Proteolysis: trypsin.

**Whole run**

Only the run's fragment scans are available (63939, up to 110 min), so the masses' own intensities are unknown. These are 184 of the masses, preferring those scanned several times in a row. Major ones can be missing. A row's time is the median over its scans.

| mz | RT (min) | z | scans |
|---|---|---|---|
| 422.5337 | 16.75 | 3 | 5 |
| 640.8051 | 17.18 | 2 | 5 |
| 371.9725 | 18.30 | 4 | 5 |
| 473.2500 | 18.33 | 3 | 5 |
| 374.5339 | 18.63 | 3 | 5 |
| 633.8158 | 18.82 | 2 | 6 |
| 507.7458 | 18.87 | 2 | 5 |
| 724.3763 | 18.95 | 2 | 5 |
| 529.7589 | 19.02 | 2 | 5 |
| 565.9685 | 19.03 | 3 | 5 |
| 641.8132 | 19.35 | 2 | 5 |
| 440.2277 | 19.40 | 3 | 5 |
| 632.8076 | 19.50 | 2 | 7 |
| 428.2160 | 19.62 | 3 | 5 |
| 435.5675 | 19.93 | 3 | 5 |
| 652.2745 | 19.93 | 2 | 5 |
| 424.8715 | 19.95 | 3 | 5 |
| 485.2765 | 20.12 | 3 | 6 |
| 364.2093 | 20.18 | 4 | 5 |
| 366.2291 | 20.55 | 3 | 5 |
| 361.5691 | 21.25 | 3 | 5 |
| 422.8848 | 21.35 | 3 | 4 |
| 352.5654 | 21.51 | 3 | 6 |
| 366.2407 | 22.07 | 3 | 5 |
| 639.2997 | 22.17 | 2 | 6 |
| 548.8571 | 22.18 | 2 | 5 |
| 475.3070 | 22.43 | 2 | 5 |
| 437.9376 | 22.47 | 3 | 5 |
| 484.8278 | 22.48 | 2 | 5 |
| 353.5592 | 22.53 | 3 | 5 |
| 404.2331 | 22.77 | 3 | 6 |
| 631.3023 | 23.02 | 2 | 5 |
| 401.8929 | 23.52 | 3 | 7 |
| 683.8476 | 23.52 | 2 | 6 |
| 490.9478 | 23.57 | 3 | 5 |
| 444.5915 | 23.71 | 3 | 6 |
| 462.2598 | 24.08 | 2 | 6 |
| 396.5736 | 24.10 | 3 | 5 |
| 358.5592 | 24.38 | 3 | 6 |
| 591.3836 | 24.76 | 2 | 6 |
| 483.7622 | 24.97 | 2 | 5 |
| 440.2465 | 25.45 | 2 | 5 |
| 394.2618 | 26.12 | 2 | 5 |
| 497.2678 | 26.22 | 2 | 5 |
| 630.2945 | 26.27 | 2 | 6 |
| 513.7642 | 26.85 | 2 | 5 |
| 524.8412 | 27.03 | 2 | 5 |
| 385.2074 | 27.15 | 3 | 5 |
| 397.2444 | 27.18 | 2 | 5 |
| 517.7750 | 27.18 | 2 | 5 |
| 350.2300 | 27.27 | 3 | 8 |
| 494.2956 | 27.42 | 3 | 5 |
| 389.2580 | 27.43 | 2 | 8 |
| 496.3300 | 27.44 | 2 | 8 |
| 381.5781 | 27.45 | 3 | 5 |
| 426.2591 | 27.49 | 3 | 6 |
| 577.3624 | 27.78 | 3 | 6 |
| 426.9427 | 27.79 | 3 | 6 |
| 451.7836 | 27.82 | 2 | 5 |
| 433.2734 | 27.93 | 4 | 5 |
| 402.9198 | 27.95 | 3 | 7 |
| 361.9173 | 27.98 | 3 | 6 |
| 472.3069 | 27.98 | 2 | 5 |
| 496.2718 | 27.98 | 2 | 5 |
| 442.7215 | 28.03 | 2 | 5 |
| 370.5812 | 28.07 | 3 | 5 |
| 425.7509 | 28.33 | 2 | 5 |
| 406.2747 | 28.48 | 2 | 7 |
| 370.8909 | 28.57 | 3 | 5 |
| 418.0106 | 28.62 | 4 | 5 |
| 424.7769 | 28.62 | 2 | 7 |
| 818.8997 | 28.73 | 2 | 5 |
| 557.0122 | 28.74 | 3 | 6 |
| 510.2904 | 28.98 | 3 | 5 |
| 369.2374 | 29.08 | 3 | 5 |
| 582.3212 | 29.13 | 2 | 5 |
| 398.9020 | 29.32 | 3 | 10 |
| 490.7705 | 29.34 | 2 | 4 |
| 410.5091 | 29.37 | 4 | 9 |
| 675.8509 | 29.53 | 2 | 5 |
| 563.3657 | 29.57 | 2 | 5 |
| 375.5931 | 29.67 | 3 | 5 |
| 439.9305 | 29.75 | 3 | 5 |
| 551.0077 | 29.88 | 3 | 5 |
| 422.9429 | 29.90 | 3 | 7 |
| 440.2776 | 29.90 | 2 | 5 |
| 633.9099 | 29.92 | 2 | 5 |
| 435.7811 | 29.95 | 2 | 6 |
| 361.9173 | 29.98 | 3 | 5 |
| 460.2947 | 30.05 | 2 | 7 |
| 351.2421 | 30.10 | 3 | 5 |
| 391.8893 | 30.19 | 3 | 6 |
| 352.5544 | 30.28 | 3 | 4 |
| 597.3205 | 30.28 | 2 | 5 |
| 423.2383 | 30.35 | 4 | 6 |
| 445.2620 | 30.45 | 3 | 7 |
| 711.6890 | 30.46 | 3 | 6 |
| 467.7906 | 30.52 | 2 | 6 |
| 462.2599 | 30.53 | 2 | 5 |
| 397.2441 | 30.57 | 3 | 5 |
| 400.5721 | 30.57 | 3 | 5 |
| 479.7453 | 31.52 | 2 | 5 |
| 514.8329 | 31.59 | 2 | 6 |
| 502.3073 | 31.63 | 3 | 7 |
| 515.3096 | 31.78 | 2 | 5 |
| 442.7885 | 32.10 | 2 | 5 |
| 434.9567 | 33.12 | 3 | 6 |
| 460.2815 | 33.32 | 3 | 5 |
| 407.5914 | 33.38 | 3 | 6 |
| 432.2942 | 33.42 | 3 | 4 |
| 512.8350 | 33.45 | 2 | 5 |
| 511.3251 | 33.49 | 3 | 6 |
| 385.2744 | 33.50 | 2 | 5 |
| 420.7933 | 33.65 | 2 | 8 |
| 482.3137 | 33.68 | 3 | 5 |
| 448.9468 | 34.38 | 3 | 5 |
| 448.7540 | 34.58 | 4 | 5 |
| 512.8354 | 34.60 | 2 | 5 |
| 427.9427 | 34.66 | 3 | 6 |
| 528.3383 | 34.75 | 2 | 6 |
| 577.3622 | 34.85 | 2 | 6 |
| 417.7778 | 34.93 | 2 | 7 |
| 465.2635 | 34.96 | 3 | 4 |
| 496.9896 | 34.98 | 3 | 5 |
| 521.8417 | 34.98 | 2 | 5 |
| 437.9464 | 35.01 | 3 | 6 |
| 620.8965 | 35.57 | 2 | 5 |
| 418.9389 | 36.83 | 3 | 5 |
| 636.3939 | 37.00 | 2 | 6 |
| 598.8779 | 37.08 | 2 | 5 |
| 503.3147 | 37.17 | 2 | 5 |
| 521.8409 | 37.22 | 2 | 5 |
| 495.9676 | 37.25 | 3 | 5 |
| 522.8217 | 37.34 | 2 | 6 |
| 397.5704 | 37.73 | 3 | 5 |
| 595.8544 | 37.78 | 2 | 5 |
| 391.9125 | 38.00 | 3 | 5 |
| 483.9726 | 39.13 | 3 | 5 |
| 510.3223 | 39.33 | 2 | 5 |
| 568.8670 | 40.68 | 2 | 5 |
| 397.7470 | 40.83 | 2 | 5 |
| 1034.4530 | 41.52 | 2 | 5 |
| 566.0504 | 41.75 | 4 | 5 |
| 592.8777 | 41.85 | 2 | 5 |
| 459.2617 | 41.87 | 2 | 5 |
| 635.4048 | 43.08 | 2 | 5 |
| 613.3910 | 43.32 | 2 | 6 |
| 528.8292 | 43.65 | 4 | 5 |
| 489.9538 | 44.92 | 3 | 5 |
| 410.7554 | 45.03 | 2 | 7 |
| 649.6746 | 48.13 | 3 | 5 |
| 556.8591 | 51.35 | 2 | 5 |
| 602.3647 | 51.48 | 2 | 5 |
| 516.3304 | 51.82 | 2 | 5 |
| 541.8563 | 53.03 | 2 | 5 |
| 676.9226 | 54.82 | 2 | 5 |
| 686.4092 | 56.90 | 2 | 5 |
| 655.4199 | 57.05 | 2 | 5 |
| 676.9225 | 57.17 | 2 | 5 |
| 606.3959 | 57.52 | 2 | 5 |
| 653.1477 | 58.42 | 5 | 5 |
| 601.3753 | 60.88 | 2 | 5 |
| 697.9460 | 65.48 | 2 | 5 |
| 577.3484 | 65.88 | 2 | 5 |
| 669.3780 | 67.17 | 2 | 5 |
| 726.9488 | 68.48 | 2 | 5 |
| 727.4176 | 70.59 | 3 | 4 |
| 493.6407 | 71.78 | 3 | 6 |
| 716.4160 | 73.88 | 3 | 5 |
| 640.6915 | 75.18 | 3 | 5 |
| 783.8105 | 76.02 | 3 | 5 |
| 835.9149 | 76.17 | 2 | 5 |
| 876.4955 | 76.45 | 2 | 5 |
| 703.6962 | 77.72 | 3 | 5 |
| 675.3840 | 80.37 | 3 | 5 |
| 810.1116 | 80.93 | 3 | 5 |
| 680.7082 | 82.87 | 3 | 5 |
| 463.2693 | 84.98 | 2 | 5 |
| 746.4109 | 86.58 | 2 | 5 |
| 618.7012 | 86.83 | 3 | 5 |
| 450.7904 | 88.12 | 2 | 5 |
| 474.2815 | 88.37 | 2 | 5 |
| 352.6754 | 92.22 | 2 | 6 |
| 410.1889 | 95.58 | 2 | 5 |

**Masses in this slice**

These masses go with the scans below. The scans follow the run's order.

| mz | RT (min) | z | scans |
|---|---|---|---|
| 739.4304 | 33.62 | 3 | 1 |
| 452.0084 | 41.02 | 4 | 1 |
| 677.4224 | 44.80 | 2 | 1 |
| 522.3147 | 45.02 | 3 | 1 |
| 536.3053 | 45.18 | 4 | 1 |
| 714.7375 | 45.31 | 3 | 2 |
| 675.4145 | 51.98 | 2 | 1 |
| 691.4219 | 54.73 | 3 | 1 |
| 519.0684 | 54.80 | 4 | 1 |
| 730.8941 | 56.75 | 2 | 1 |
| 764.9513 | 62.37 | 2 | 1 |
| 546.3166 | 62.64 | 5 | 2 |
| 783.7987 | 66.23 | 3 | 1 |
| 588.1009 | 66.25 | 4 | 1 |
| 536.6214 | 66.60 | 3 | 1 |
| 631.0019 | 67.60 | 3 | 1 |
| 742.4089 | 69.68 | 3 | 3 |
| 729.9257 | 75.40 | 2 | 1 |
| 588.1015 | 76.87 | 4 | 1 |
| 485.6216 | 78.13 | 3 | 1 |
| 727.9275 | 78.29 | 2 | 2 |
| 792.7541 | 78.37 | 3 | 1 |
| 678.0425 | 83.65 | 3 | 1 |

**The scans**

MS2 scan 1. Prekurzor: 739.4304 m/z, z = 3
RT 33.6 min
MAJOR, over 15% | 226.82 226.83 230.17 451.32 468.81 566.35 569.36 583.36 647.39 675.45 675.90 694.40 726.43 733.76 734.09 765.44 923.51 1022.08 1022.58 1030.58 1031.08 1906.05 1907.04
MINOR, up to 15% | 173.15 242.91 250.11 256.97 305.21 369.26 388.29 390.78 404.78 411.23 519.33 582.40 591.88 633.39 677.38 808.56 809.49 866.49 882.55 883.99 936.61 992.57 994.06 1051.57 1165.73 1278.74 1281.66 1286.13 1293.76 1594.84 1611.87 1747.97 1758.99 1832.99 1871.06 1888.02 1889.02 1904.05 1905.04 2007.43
Assignments: 305.21 [whole tag], 369.26 [b1^2+], 404.78 [b2^2+], 451.32 [y1], 468.81 [b3^2+], 519.33 [b4^2+], 566.35 [y2], 583.36 [b5^2+], 647.39 [b6^2+], 675.90 [b7^2+], 677.38 [y3-NH3], 694.40 [y3], 726.43 [b8^2+], 733.76 [p-NH3^3+], 734.09 [p-NH3^3+ isotope], 765.44 [y4], 808.56 [b2], 866.49 [y5], 923.51 [y6], 936.61 [b3], 1051.57 [y7], 1165.73 [b5], 1747.97 [b11-H2O]
Candidate: [TMTpro]-K[TMTpro]AQTQQGTAQDK[TMTpro] (very high, 99%)

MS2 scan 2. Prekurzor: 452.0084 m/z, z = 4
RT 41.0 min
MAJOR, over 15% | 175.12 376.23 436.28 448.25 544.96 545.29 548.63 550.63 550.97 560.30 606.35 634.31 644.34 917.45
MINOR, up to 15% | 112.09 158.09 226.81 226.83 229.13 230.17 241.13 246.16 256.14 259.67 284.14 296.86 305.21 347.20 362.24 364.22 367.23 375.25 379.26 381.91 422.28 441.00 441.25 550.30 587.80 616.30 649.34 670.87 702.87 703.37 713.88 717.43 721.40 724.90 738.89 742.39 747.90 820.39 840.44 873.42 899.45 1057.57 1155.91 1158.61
Assignments: 112.09 [imm(R-NH3)], 158.09 [y1-NH3], 175.12 [y1], 229.13 [y2-NH3], 246.16 [y2], 259.67 [b2^2+], 296.86 [b5^3+], 305.21 [whole tag], 347.20 [y3], 362.24 [b1], 436.28 [b5-NH3^2+], 448.25 [y4], 587.80 [y10^2+], 606.35 [b8-NH3^2+], 616.30 [y6-H2O], 634.31 [y6], 644.34 [y11^2+], 670.87 [b9-NH3^2+], 713.88 [y12-NH3^2+], 721.40 [b10-NH3^2+], 820.39 [y7], 917.45 [y8]
Candidate: [TMTpro]-GRLTRPWGETTAR (very high, 99%)

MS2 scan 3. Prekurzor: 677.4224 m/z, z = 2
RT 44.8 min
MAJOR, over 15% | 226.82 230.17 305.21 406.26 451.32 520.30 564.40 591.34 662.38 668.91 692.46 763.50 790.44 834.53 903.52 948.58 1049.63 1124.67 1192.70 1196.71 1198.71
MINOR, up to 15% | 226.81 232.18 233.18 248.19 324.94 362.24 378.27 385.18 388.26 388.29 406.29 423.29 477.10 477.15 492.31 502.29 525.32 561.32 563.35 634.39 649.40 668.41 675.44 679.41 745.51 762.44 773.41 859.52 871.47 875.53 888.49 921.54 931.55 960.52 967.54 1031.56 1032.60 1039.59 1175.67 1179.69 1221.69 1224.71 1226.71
Assignments: 305.21 [whole tag], 378.27 [a1], 385.18 [int. NAAQ], 406.26 [b1], 451.32 [y1], 492.31 [a2], 502.29 [b2-H2O], 520.30 [b2], 563.35 [a3], 564.40 [y2], 591.34 [b3], 634.39 [a4], 662.38 [b4], 668.41 [p-H2O^2+], 668.91 [p-NH3^2+], 675.44 [y3-NH3], 692.46 [y3], 762.44 [a5], 763.50 [y4], 773.41 [b5-NH3], 790.44 [b5], 834.53 [y5], 875.53 [a6], 903.52 [b6], 931.55 [y6-NH3], 948.58 [y6]
Candidate: [TMTpro]-TNAAQLK[TMTpro] (very high, 99%)

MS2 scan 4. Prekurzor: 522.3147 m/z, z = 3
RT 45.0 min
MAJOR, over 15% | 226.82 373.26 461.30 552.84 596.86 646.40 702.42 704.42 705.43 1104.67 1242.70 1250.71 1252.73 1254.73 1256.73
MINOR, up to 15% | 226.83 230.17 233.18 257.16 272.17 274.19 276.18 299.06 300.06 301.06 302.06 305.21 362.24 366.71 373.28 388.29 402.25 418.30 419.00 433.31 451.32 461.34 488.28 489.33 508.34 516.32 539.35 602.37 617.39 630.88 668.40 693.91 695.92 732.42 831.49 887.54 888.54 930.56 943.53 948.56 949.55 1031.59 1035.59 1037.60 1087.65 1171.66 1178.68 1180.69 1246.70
Assignments: 305.21 [whole tag], 418.30 [b1], 433.31 [y1-H2O], 451.32 [y1], 461.34 [a2], 489.33 [b2], 508.34 [y2], 617.39 [b3], 948.56 [y6]
Candidate: [TMTpro]-IAQNPTQGK[TMTpro] (very low, 30%); none of these (moderate, 70%)

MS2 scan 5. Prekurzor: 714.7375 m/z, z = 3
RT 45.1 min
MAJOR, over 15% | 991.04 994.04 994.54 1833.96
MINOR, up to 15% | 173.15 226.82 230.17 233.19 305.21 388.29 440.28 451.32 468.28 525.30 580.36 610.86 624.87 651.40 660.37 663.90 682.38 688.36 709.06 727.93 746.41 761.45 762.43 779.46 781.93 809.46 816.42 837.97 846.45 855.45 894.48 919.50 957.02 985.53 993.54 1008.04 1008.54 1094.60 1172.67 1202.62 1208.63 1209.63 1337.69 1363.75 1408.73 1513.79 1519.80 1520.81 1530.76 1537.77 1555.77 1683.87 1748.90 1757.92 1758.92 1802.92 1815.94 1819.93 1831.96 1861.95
Assignments: 305.21 [whole tag], 440.28 [a1], 451.32 [y1], 468.28 [b1], 525.30 [b2], 580.36 [y2], 624.87 [b5^2+], 651.40 [y3], 660.37 [a3], 663.90 [y6^2+], 682.38 [b6^2+], 688.36 [b3], 709.06 [p-NH3^3+], 727.93 [y7^2+], 746.41 [b7^2+], 761.45 [y4-H2O], 762.43 [y4-NH3], 779.46 [y4], 781.93 [b8^2+], 809.46 [y8^2+], 816.42 [b4], 837.97 [y9^2+], 846.45 [b9^2+], 894.48 [y5], 1363.75 [b6]
Candidate: [TMTpro]-YGYQK[TMTpro]DQAEK[TMTpro] (very high, 99%)

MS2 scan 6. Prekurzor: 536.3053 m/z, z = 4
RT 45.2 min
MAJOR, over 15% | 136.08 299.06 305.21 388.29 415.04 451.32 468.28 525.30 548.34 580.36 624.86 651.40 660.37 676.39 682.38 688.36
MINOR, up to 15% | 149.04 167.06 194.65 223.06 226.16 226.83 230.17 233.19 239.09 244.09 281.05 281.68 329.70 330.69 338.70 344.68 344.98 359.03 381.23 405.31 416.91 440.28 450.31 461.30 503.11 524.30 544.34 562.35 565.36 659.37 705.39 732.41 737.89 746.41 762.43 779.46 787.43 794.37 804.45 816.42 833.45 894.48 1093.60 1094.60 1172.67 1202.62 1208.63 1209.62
The same neutral mass as scan 5, at another charge and at about the same time. The peaks in common include scan 5's b5^2+, b6^2+, b7^2+, y1, y2, y3, y4 and y5.
Assignments: 136.08 [imm(Y)], 226.16 [y1^2+], 244.09 [int. DQ], 281.68 [y2-H2O^2+], 305.21 [whole tag], 381.23 [y4-H2O^2+], 440.28 [a1], 451.32 [y1], 468.28 [b1], 525.30 [b2], 548.34 [int. K[TMTpro]D], 562.35 [y2-H2O], 580.36 [y2], 624.86 [b5^2+], 651.40 [y3], 660.37 [a3], 676.39 [int. QK[TMTpro]D], 682.38 [b6^2+], 688.36 [b3], 737.89 [b7-NH3^2+], 746.41 [b7^2+], 762.43 [y4-NH3], 779.46 [y4], 804.45 [int. QK[TMTpro]DQ], 816.42 [b4], 894.48 [y5]
Candidate: [TMTpro]-YGYQK[TMTpro]DQAEK[TMTpro] (very high, 99%)

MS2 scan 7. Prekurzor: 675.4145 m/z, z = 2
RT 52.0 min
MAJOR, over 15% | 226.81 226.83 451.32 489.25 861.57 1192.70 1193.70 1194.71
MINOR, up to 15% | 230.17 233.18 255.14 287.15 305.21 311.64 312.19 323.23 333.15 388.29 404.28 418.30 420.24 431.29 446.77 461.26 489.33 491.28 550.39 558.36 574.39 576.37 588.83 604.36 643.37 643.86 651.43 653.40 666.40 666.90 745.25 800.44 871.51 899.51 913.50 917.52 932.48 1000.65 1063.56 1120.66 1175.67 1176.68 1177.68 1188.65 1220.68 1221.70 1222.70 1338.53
Assignments: 305.21 [whole tag], 333.15 [b3], 431.29 [y5^2+], 451.32 [y1], 461.26 [a4], 489.25 [b4], 550.39 [y2], 651.43 [y3], 666.40 [p-H2O^2+], 666.90 [p-NH3^2+], 800.44 [b7], 861.57 [y5], 871.51 [a8], 899.51 [b8], 1000.65 [y6-NH3]
Candidate: NAFRPLTVK[TMTpro] (very high, 98%)

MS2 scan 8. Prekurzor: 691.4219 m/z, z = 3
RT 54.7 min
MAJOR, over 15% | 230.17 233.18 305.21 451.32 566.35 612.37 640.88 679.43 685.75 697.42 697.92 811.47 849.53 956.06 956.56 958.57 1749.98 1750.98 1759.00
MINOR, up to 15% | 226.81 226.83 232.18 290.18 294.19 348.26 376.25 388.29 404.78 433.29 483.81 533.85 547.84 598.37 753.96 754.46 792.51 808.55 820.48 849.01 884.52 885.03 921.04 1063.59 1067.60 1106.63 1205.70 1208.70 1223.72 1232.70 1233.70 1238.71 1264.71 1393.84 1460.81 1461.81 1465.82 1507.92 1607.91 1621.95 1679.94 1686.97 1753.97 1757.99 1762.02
Assignments: 305.21 [whole tag], 348.26 [a1], 376.25 [b1], 404.78 [b2^2+], 433.29 [b3^2+], 451.32 [y1], 483.81 [b4^2+], 547.84 [b5^2+], 566.35 [y2], 612.37 [b6^2+], 640.88 [b7^2+], 679.43 [y3], 685.75 [p-NH3^3+], 697.42 [b8^2+], 697.92 [b8^2+ isotope], 753.96 [b9^2+], 754.46 [b9^2+ isotope], 792.51 [y4], 808.55 [b2], 811.47 [b10^2+], 849.01 [y10^2+], 849.53 [y5], 1106.63 [y7], 1223.72 [b6], 1264.71 [y9], 1393.84 [b8], 1621.95 [b10]
Candidate: [TMTpro]-AK[TMTpro]GTQEGLLDK[TMTpro] (very high, 99%)

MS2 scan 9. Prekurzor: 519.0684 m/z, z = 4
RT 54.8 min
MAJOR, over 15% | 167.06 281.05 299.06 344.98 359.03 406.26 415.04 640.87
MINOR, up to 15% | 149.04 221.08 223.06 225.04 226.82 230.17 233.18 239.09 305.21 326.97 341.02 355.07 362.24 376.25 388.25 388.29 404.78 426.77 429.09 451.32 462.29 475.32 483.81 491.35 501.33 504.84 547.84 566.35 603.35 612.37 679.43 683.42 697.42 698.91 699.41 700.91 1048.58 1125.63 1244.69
Assignments: 305.21 [whole tag], 376.25 [b1], 388.25 [y4-NH3^2+], 404.78 [b2^2+], 451.32 [y1], 483.81 [b4^2+], 547.84 [b5^2+], 566.35 [y2], 612.37 [b6^2+], 640.87 [b7^2+], 679.43 [y3], 697.42 [b8^2+]
Candidate: [TMTpro]-AK[TMTpro]GTQEGLLDK[TMTpro] as its M+1 isotope (very high, 99%)

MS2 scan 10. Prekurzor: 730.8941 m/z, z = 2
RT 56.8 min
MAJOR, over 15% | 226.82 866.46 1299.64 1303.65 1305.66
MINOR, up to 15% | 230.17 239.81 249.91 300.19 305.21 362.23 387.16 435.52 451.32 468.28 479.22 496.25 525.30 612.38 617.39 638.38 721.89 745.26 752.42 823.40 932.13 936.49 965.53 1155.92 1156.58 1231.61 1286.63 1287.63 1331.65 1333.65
Assignments: 305.21 [whole tag], 362.23 [b1], 479.22 [y4-NH3], 496.25 [y4], 525.30 [b2], 638.38 [b3], 721.89 [p-H2O^2+], 752.42 [b4], 823.40 [y7], 866.46 [b5], 936.49 [y8], 965.53 [b6]
Candidate: [TMTpro]-GYLNNVTGYR (very high, 99%)

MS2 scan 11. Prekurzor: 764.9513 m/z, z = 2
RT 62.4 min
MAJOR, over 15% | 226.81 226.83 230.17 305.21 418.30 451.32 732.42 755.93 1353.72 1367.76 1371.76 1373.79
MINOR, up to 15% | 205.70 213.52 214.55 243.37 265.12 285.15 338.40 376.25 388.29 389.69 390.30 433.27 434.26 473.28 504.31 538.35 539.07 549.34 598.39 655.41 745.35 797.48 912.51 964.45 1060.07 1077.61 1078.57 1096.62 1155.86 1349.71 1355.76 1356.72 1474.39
Assignments: 305.21 [whole tag], 433.27 [b1], 451.32 [y1], 504.31 [b2], 598.39 [y2], 655.41 [y3], 732.42 [b4], 797.48 [y5], 912.51 [y6], 1096.62 [y8]
Candidate: [TMTpro]-QALDAAGFK[TMTpro] (very high, 99%)

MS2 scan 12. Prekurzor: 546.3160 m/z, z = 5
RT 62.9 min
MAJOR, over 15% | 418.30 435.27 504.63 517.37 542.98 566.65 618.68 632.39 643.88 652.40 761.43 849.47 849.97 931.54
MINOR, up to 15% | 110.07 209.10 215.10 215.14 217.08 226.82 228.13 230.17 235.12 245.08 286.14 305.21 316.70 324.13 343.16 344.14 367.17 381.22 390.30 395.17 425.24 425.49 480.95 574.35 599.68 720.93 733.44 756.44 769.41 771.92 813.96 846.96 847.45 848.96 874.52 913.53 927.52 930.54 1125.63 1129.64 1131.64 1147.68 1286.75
Assignments: 110.07 [imm(H)], 209.10 [int. AH], 215.10 [int. VD], 217.08 [int. DE-CO], 228.13 [int. GVA], 235.12 [int. HP], 245.08 [int. DE], 286.14 [int. VAD], 305.21 [whole tag], 324.13 [int. DAH], 343.16 [int. GVAD], 344.14 [int. VDE], 390.30 [a1], 395.17 [int. ADAH], 418.30 [b1], 435.27 [y9^3+], 480.95 [y10^3+], 504.63 [y11^3+], 517.37 [b2], 542.98 [y12^3+], 566.65 [y13^3+], 599.68 [y14^3+], 618.68 [y15^3+], 632.39 [b3], 643.88 [y9-NH3^2+], 652.40 [y9^2+], 720.93 [y10^2+], 733.44 [a4], 756.44 [y11^2+], 761.43 [b4], 813.96 [y12^2+], 849.47 [y13^2+], 849.97 [y13^2+ isotope], 874.52 [b5], 913.53 [b6-H2O], 927.52 [y15^2+], 931.54 [b6]
Candidate: [TMTpro]-IVDELGVADAHPAGARPFK[TMTpro]R (very high, 99%)

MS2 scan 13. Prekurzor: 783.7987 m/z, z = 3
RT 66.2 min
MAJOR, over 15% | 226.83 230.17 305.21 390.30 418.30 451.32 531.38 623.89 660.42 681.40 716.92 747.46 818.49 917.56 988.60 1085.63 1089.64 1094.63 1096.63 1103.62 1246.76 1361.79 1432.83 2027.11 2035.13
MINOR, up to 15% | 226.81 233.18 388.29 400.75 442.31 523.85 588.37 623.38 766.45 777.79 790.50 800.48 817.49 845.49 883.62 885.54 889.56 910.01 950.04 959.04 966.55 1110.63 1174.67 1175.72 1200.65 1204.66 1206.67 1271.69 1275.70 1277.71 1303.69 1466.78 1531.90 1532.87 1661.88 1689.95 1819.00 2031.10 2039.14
Assignments: 305.21 [whole tag], 390.30 [a1], 418.30 [b1], 442.31 [y2^2+], 451.32 [y1], 523.85 [y3^2+], 531.38 [b2], 588.37 [y4^2+], 623.89 [y5^2+], 660.42 [b3], 681.40 [y6^2+], 716.92 [y7^2+], 747.46 [b4], 766.45 [y8^2+], 777.79 [p-H2O^3+], 790.50 [a5], 800.48 [b5-H2O], 818.49 [b5], 845.49 [y10^2+], 883.62 [y2], 910.01 [y11^2+], 917.56 [b6], 950.04 [b12^2+], 966.55 [y12^2+], 988.60 [b7], 1103.62 [b8], 1174.67 [b9], 1175.72 [y4], 1246.76 [y5], 1275.70 [a10], 1303.69 [b10], 1361.79 [y6], 1432.83 [y7], 1531.90 [y8], 1819.00 [y11]
Candidate: [TMTpro]-LIESAVAN[Deamidated]AEYK[TMTpro]K[TMTpro] (very high, 99%)

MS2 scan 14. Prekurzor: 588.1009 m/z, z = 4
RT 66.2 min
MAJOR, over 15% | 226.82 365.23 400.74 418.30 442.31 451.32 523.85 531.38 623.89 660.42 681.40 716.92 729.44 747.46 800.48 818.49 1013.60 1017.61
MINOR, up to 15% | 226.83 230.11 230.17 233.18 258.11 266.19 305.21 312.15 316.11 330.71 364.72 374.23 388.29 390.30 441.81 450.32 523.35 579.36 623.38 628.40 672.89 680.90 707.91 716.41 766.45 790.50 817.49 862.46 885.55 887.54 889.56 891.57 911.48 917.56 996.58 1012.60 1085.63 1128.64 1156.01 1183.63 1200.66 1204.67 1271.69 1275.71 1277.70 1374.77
The same neutral mass as scan 13, in a different charge state and at about the same time. Recurring here: that scan's b6, y1, y2^2+, y3^2+, y5^2+, y6^2+, y7^2+ and y8^2+.
Assignments: 258.11 [int. AN[Deamidated]A], 305.21 [whole tag], 316.11 [int. N[Deamidated]AE], 390.30 [a1], 418.30 [b1], 442.31 [y2^2+], 451.32 [y1], 523.85 [y3^2+], 531.38 [b2], 579.36 [y4-H2O^2+], 623.89 [y5^2+], 660.42 [b3], 672.89 [y6-NH3^2+], 681.40 [y6^2+], 707.91 [y7-H2O^2+], 716.92 [y7^2+], 729.44 [b4-H2O], 747.46 [b4], 766.45 [y8^2+], 790.50 [a5], 800.48 [b5-H2O], 818.49 [b5], 917.56 [b6]
Candidate: [TMTpro]-LIESAVAN[Deamidated]AEYK[TMTpro]K[TMTpro] (very high, 99%)

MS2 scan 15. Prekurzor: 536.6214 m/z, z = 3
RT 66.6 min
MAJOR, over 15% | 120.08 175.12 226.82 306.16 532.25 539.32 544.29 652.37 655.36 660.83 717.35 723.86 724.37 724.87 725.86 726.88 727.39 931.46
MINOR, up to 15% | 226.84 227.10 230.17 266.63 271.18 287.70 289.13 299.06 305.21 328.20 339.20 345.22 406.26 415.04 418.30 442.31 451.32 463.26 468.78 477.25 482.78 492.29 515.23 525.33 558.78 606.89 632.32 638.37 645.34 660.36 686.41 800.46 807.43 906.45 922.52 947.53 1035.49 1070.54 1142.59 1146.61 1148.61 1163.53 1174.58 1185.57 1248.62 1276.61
Assignments: 120.08 [imm(F)], 175.12 [y1], 271.18 [y2-NH3], 305.21 [whole tag], 328.20 [y3-NH3], 339.20 [b3^2+], 345.22 [y3], 406.26 [b1], 477.25 [b5^2+], 492.29 [y4], 544.29 [y8^2+], 558.78 [b6^2+], 632.32 [b7^2+], 655.36 [y5], 660.36 [b3-NH3], 660.83 [b8^2+], 807.43 [b4-NH3], 931.46 [y7], 1070.54 [y8-NH3], 1185.57 [y9-NH3]
Candidate: [TMTpro]-TDRFEYFGLR (very high, 99%)
Likely interfering peptide: [TMTpro]-LRENFLPEMR [z=3] - 306.16 [y2], 532.25 [y4], 645.34 [y5], 906.45 [y7], 1035.49 [y8]

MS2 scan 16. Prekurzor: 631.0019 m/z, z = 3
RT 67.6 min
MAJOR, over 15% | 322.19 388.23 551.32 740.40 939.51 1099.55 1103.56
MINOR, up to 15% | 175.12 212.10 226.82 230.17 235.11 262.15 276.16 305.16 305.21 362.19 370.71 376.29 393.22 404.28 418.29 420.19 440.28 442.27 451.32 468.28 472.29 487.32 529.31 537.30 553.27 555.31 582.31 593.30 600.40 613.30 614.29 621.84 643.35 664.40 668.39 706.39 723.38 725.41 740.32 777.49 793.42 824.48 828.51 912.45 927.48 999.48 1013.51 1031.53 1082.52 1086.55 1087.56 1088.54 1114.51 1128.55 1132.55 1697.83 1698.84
Assignments: 175.12 [y1], 262.15 [y2], 305.21 [whole tag], 362.19 [y7-NH3^2+], 370.71 [y7^2+], 376.29 [a1], 404.28 [b1], 472.29 [y4], 487.32 [b2-CH4SO], 529.31 [y5], 551.32 [b2], 600.40 [b3-CH4SO], 643.35 [y6], 664.40 [b3], 723.38 [y7-NH3], 740.40 [y7], 777.49 [b4], 828.51 [b5-CH4SO], 912.45 [y9], 999.48 [y10], 1114.51 [y11]
Candidate: [TMTpro]-VM[Oxidation]ILDSGDPNGPLSR (very high, 99%)
Likely interfering peptide: [TMTpro]-YSLGVDFR [z=2] - 322.19 [y2], 555.31 [b2], 593.30 [y5], 668.39 [b3], 706.39 [y6], 725.41 [b4], 793.42 [y7], 824.48 [b5], 939.51 [b6]

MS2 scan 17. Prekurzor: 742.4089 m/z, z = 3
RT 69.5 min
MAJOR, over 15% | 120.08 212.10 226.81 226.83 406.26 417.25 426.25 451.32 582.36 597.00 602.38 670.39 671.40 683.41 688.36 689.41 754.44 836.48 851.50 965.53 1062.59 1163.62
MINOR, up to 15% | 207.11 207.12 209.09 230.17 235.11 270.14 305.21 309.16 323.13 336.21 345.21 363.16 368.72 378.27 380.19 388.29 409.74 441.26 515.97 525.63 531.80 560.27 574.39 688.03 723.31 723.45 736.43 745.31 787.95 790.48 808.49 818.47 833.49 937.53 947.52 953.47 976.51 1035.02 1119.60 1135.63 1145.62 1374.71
Assignments: 120.08 [imm(F)], 207.11 [int. SF-CO], 212.10 [int. PN], 235.11 [int. SF], 270.14 [int. PAT], 305.21 [whole tag], 309.16 [int. PNP], 368.72 [y4-H2O^2+], 378.27 [a1], 380.19 [int. PNPA], 406.26 [b1], 417.25 [y5-H2O^2+], 426.25 [y5^2+], 451.32 [y1], 531.80 [y7^2+], 560.27 [int. PVSFE], 574.39 [a3], 582.36 [y2], 602.38 [b3], 671.40 [b4-H2O], 683.41 [y3], 689.41 [b4], 736.43 [y4-H2O], 754.44 [y4], 808.49 [a5], 818.47 [b5-H2O], 833.49 [y5-H2O], 836.48 [b5], 851.50 [y5], 937.53 [a6], 947.52 [b6-H2O], 965.53 [b6], 1135.63 [a8], 1145.62 [b8-H2O], 1163.62 [b8], 1374.71 [b10]
Candidate: [TMTpro]-TPVSFEPTPNPATMK[TMTpro] (very high, 99%)

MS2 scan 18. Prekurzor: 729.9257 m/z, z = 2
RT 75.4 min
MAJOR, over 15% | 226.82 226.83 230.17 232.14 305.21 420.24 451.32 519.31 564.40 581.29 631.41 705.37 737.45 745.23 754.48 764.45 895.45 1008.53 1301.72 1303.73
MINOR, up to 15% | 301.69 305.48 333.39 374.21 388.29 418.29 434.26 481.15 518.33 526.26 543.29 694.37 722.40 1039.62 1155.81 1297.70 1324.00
Assignments: 305.21 [whole tag], 420.24 [b1], 451.32 [y1], 519.31 [b2], 564.40 [y2], 705.37 [b4], 737.45 [y3-NH3], 754.48 [y3], 895.45 [b5], 1008.53 [b6], 1039.62 [y6]
Candidate: [TMTpro]-DVADW[Trp->Kynurenin]LK[TMTpro] (high, 90%)

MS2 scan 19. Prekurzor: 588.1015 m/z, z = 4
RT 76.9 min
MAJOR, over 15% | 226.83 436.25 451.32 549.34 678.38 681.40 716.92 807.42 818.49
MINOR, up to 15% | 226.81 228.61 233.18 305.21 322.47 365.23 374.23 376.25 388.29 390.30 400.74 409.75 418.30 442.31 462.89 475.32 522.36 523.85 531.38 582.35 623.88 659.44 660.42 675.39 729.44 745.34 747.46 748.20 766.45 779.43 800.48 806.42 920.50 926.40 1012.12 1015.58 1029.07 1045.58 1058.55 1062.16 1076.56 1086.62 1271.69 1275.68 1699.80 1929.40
The same precursor as scan 14, but 11 min later. Shared peaks include that scan's b5, y1, y2^2+, y3^2+, y5^2+, y6^2+, y7^2+ and y8^2+.
Assignments: 305.21 [whole tag], 390.30 [a1], 418.30 [b1], 442.31 [y2^2+], 451.32 [y1], 523.85 [y3^2+], 531.38 [b2], 623.88 [y5^2+], 660.42 [b3], 681.40 [y6^2+], 716.92 [y7^2+], 729.44 [b4-H2O], 747.46 [b4], 766.45 [y8^2+], 800.48 [b5-H2O], 818.49 [b5]
Candidate: [TMTpro]-LIESAVAN[Deamidated]AEYK[TMTpro]K[TMTpro] (very high, 99%)

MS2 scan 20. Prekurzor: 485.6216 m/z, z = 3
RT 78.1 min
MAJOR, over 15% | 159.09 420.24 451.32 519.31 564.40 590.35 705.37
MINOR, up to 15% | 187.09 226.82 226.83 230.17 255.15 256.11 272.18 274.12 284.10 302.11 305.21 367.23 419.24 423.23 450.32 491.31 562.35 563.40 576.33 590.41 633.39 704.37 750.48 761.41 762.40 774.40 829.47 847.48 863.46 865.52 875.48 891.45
Relative to scan 18, this peptide measures about 3.99 Da lighter. Shared peaks include scan 18's b1, b2, b4, y1 and y2. Moved by the same mass: scan 18's b5 to 891.45, y3 to 750.48.
Assignments: 159.09 [imm(W)], 274.12 [int. DW-CO], 302.11 [int. DW], 305.21 [whole tag], 367.23 [y3-NH3^2+], 420.24 [b1], 451.32 [y1], 491.31 [a2], 519.31 [b2], 562.35 [a3], 564.40 [y2], 590.35 [b3], 705.37 [b4], 750.48 [y3], 863.46 [a5], 865.52 [y4], 891.45 [b5]
Candidate: [TMTpro]-DVADWLK[TMTpro] (very high, 99%)

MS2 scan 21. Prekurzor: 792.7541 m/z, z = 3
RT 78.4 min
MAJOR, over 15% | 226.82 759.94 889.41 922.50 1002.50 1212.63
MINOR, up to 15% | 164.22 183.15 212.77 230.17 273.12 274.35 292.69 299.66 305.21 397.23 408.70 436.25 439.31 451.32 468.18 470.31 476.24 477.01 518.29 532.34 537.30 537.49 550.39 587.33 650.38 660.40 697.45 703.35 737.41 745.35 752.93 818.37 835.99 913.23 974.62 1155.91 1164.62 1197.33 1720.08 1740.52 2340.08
Assignments: 273.12 [int. SGQ], 305.21 [whole tag], 436.25 [b1], 537.30 [b2], 650.38 [b3], 703.35 [y7], 737.41 [b4], 818.37 [y8], 889.41 [y9], 922.50 [b6], 1002.50 [y10], 1164.62 [b8], 1212.63 [y12]
Candidate: [TMTpro]-MTLSGQLEPILADNNTAAGR (very high, 99%)

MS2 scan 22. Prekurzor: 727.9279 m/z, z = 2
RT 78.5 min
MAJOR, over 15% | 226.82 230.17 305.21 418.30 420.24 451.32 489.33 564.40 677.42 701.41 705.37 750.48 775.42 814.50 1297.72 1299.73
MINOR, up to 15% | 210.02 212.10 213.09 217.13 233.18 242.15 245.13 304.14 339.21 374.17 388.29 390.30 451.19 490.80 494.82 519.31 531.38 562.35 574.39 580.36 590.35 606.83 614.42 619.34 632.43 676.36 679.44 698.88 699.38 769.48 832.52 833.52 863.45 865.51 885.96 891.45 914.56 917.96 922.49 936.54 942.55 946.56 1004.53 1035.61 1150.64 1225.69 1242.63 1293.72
The same neutral mass as scan 20, at another charge and at about the same time. Shared peaks include scan 20's b2, b3, b4, b5, y1, y2, y3 and y4.
Assignments: 305.21 [whole tag], 420.24 [b1], 451.32 [y1], 519.31 [b2], 562.35 [a3], 564.40 [y2], 590.35 [b3], 705.37 [b4], 750.48 [y3], 863.45 [a5], 865.51 [y4], 891.45 [b5], 936.54 [y5], 1004.53 [b6], 1035.61 [y6]
Candidate: [TMTpro]-DVADWLK[TMTpro] (very high, 99%)

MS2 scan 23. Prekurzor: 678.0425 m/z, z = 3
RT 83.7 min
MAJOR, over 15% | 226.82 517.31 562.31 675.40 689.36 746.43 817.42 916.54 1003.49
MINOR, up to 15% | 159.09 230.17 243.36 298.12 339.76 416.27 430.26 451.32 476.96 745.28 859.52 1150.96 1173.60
Assignments: 159.09 [imm(W)], 517.31 [y4], 562.31 [b3], 675.40 [b4], 689.36 [y6], 746.43 [b5], 817.42 [y7], 859.52 [b6], 916.54 [b7], 1003.49 [y8], 1173.60 [y10]
Candidate: [TMTpro]-GEALALGIWQGDTQLR (very high, 99%)

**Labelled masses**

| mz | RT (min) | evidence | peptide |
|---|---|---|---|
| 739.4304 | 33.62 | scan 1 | [TMTpro]-K[TMTpro]AQTQQGTAQDK[TMTpro] |
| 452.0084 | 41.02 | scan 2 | [TMTpro]-GRLTRPWGETTAR |
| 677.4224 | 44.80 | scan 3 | [TMTpro]-TNAAQLK[TMTpro] |
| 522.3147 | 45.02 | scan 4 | [TMTpro]-IAQNPTQGK[TMTpro] (only a guess) |
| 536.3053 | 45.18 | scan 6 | [TMTpro]-YGYQK[TMTpro]DQAEK[TMTpro] |
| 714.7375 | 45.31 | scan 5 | [TMTpro]-YGYQK[TMTpro]DQAEK[TMTpro] |
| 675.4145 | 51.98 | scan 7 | NAFRPLTVK[TMTpro] |
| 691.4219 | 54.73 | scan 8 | [TMTpro]-AK[TMTpro]GTQEGLLDK[TMTpro] |
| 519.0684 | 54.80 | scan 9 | [TMTpro]-AK[TMTpro]GTQEGLLDK[TMTpro] as its M+1 isotope |
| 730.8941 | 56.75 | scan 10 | [TMTpro]-GYLNNVTGYR |
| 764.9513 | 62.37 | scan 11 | [TMTpro]-QALDAAGFK[TMTpro] |
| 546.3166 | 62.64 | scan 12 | [TMTpro]-IVDELGVADAHPAGARPFK[TMTpro]R |
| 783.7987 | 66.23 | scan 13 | [TMTpro]-LIESAVAN[Deamidated]AEYK[TMTpro]K[TMTpro] |
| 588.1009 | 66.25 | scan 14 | [TMTpro]-LIESAVAN[Deamidated]AEYK[TMTpro]K[TMTpro] |
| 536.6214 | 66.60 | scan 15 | [TMTpro]-TDRFEYFGLR |
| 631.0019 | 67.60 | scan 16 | [TMTpro]-VM[Oxidation]ILDSGDPNGPLSR |
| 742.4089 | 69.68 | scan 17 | [TMTpro]-TPVSFEPTPNPATMK[TMTpro] |
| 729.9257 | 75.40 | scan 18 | [TMTpro]-DVADW[Trp->Kynurenin]LK[TMTpro] |
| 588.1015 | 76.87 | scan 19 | [TMTpro]-LIESAVAN[Deamidated]AEYK[TMTpro]K[TMTpro] |
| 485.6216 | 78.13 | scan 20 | [TMTpro]-DVADWLK[TMTpro] |
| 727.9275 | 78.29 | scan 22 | [TMTpro]-DVADWLK[TMTpro] |
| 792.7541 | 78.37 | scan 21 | [TMTpro]-MTLSGQLEPILADNNTAAGR |
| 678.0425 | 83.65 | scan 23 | [TMTpro]-GEALALGIWQGDTQLR |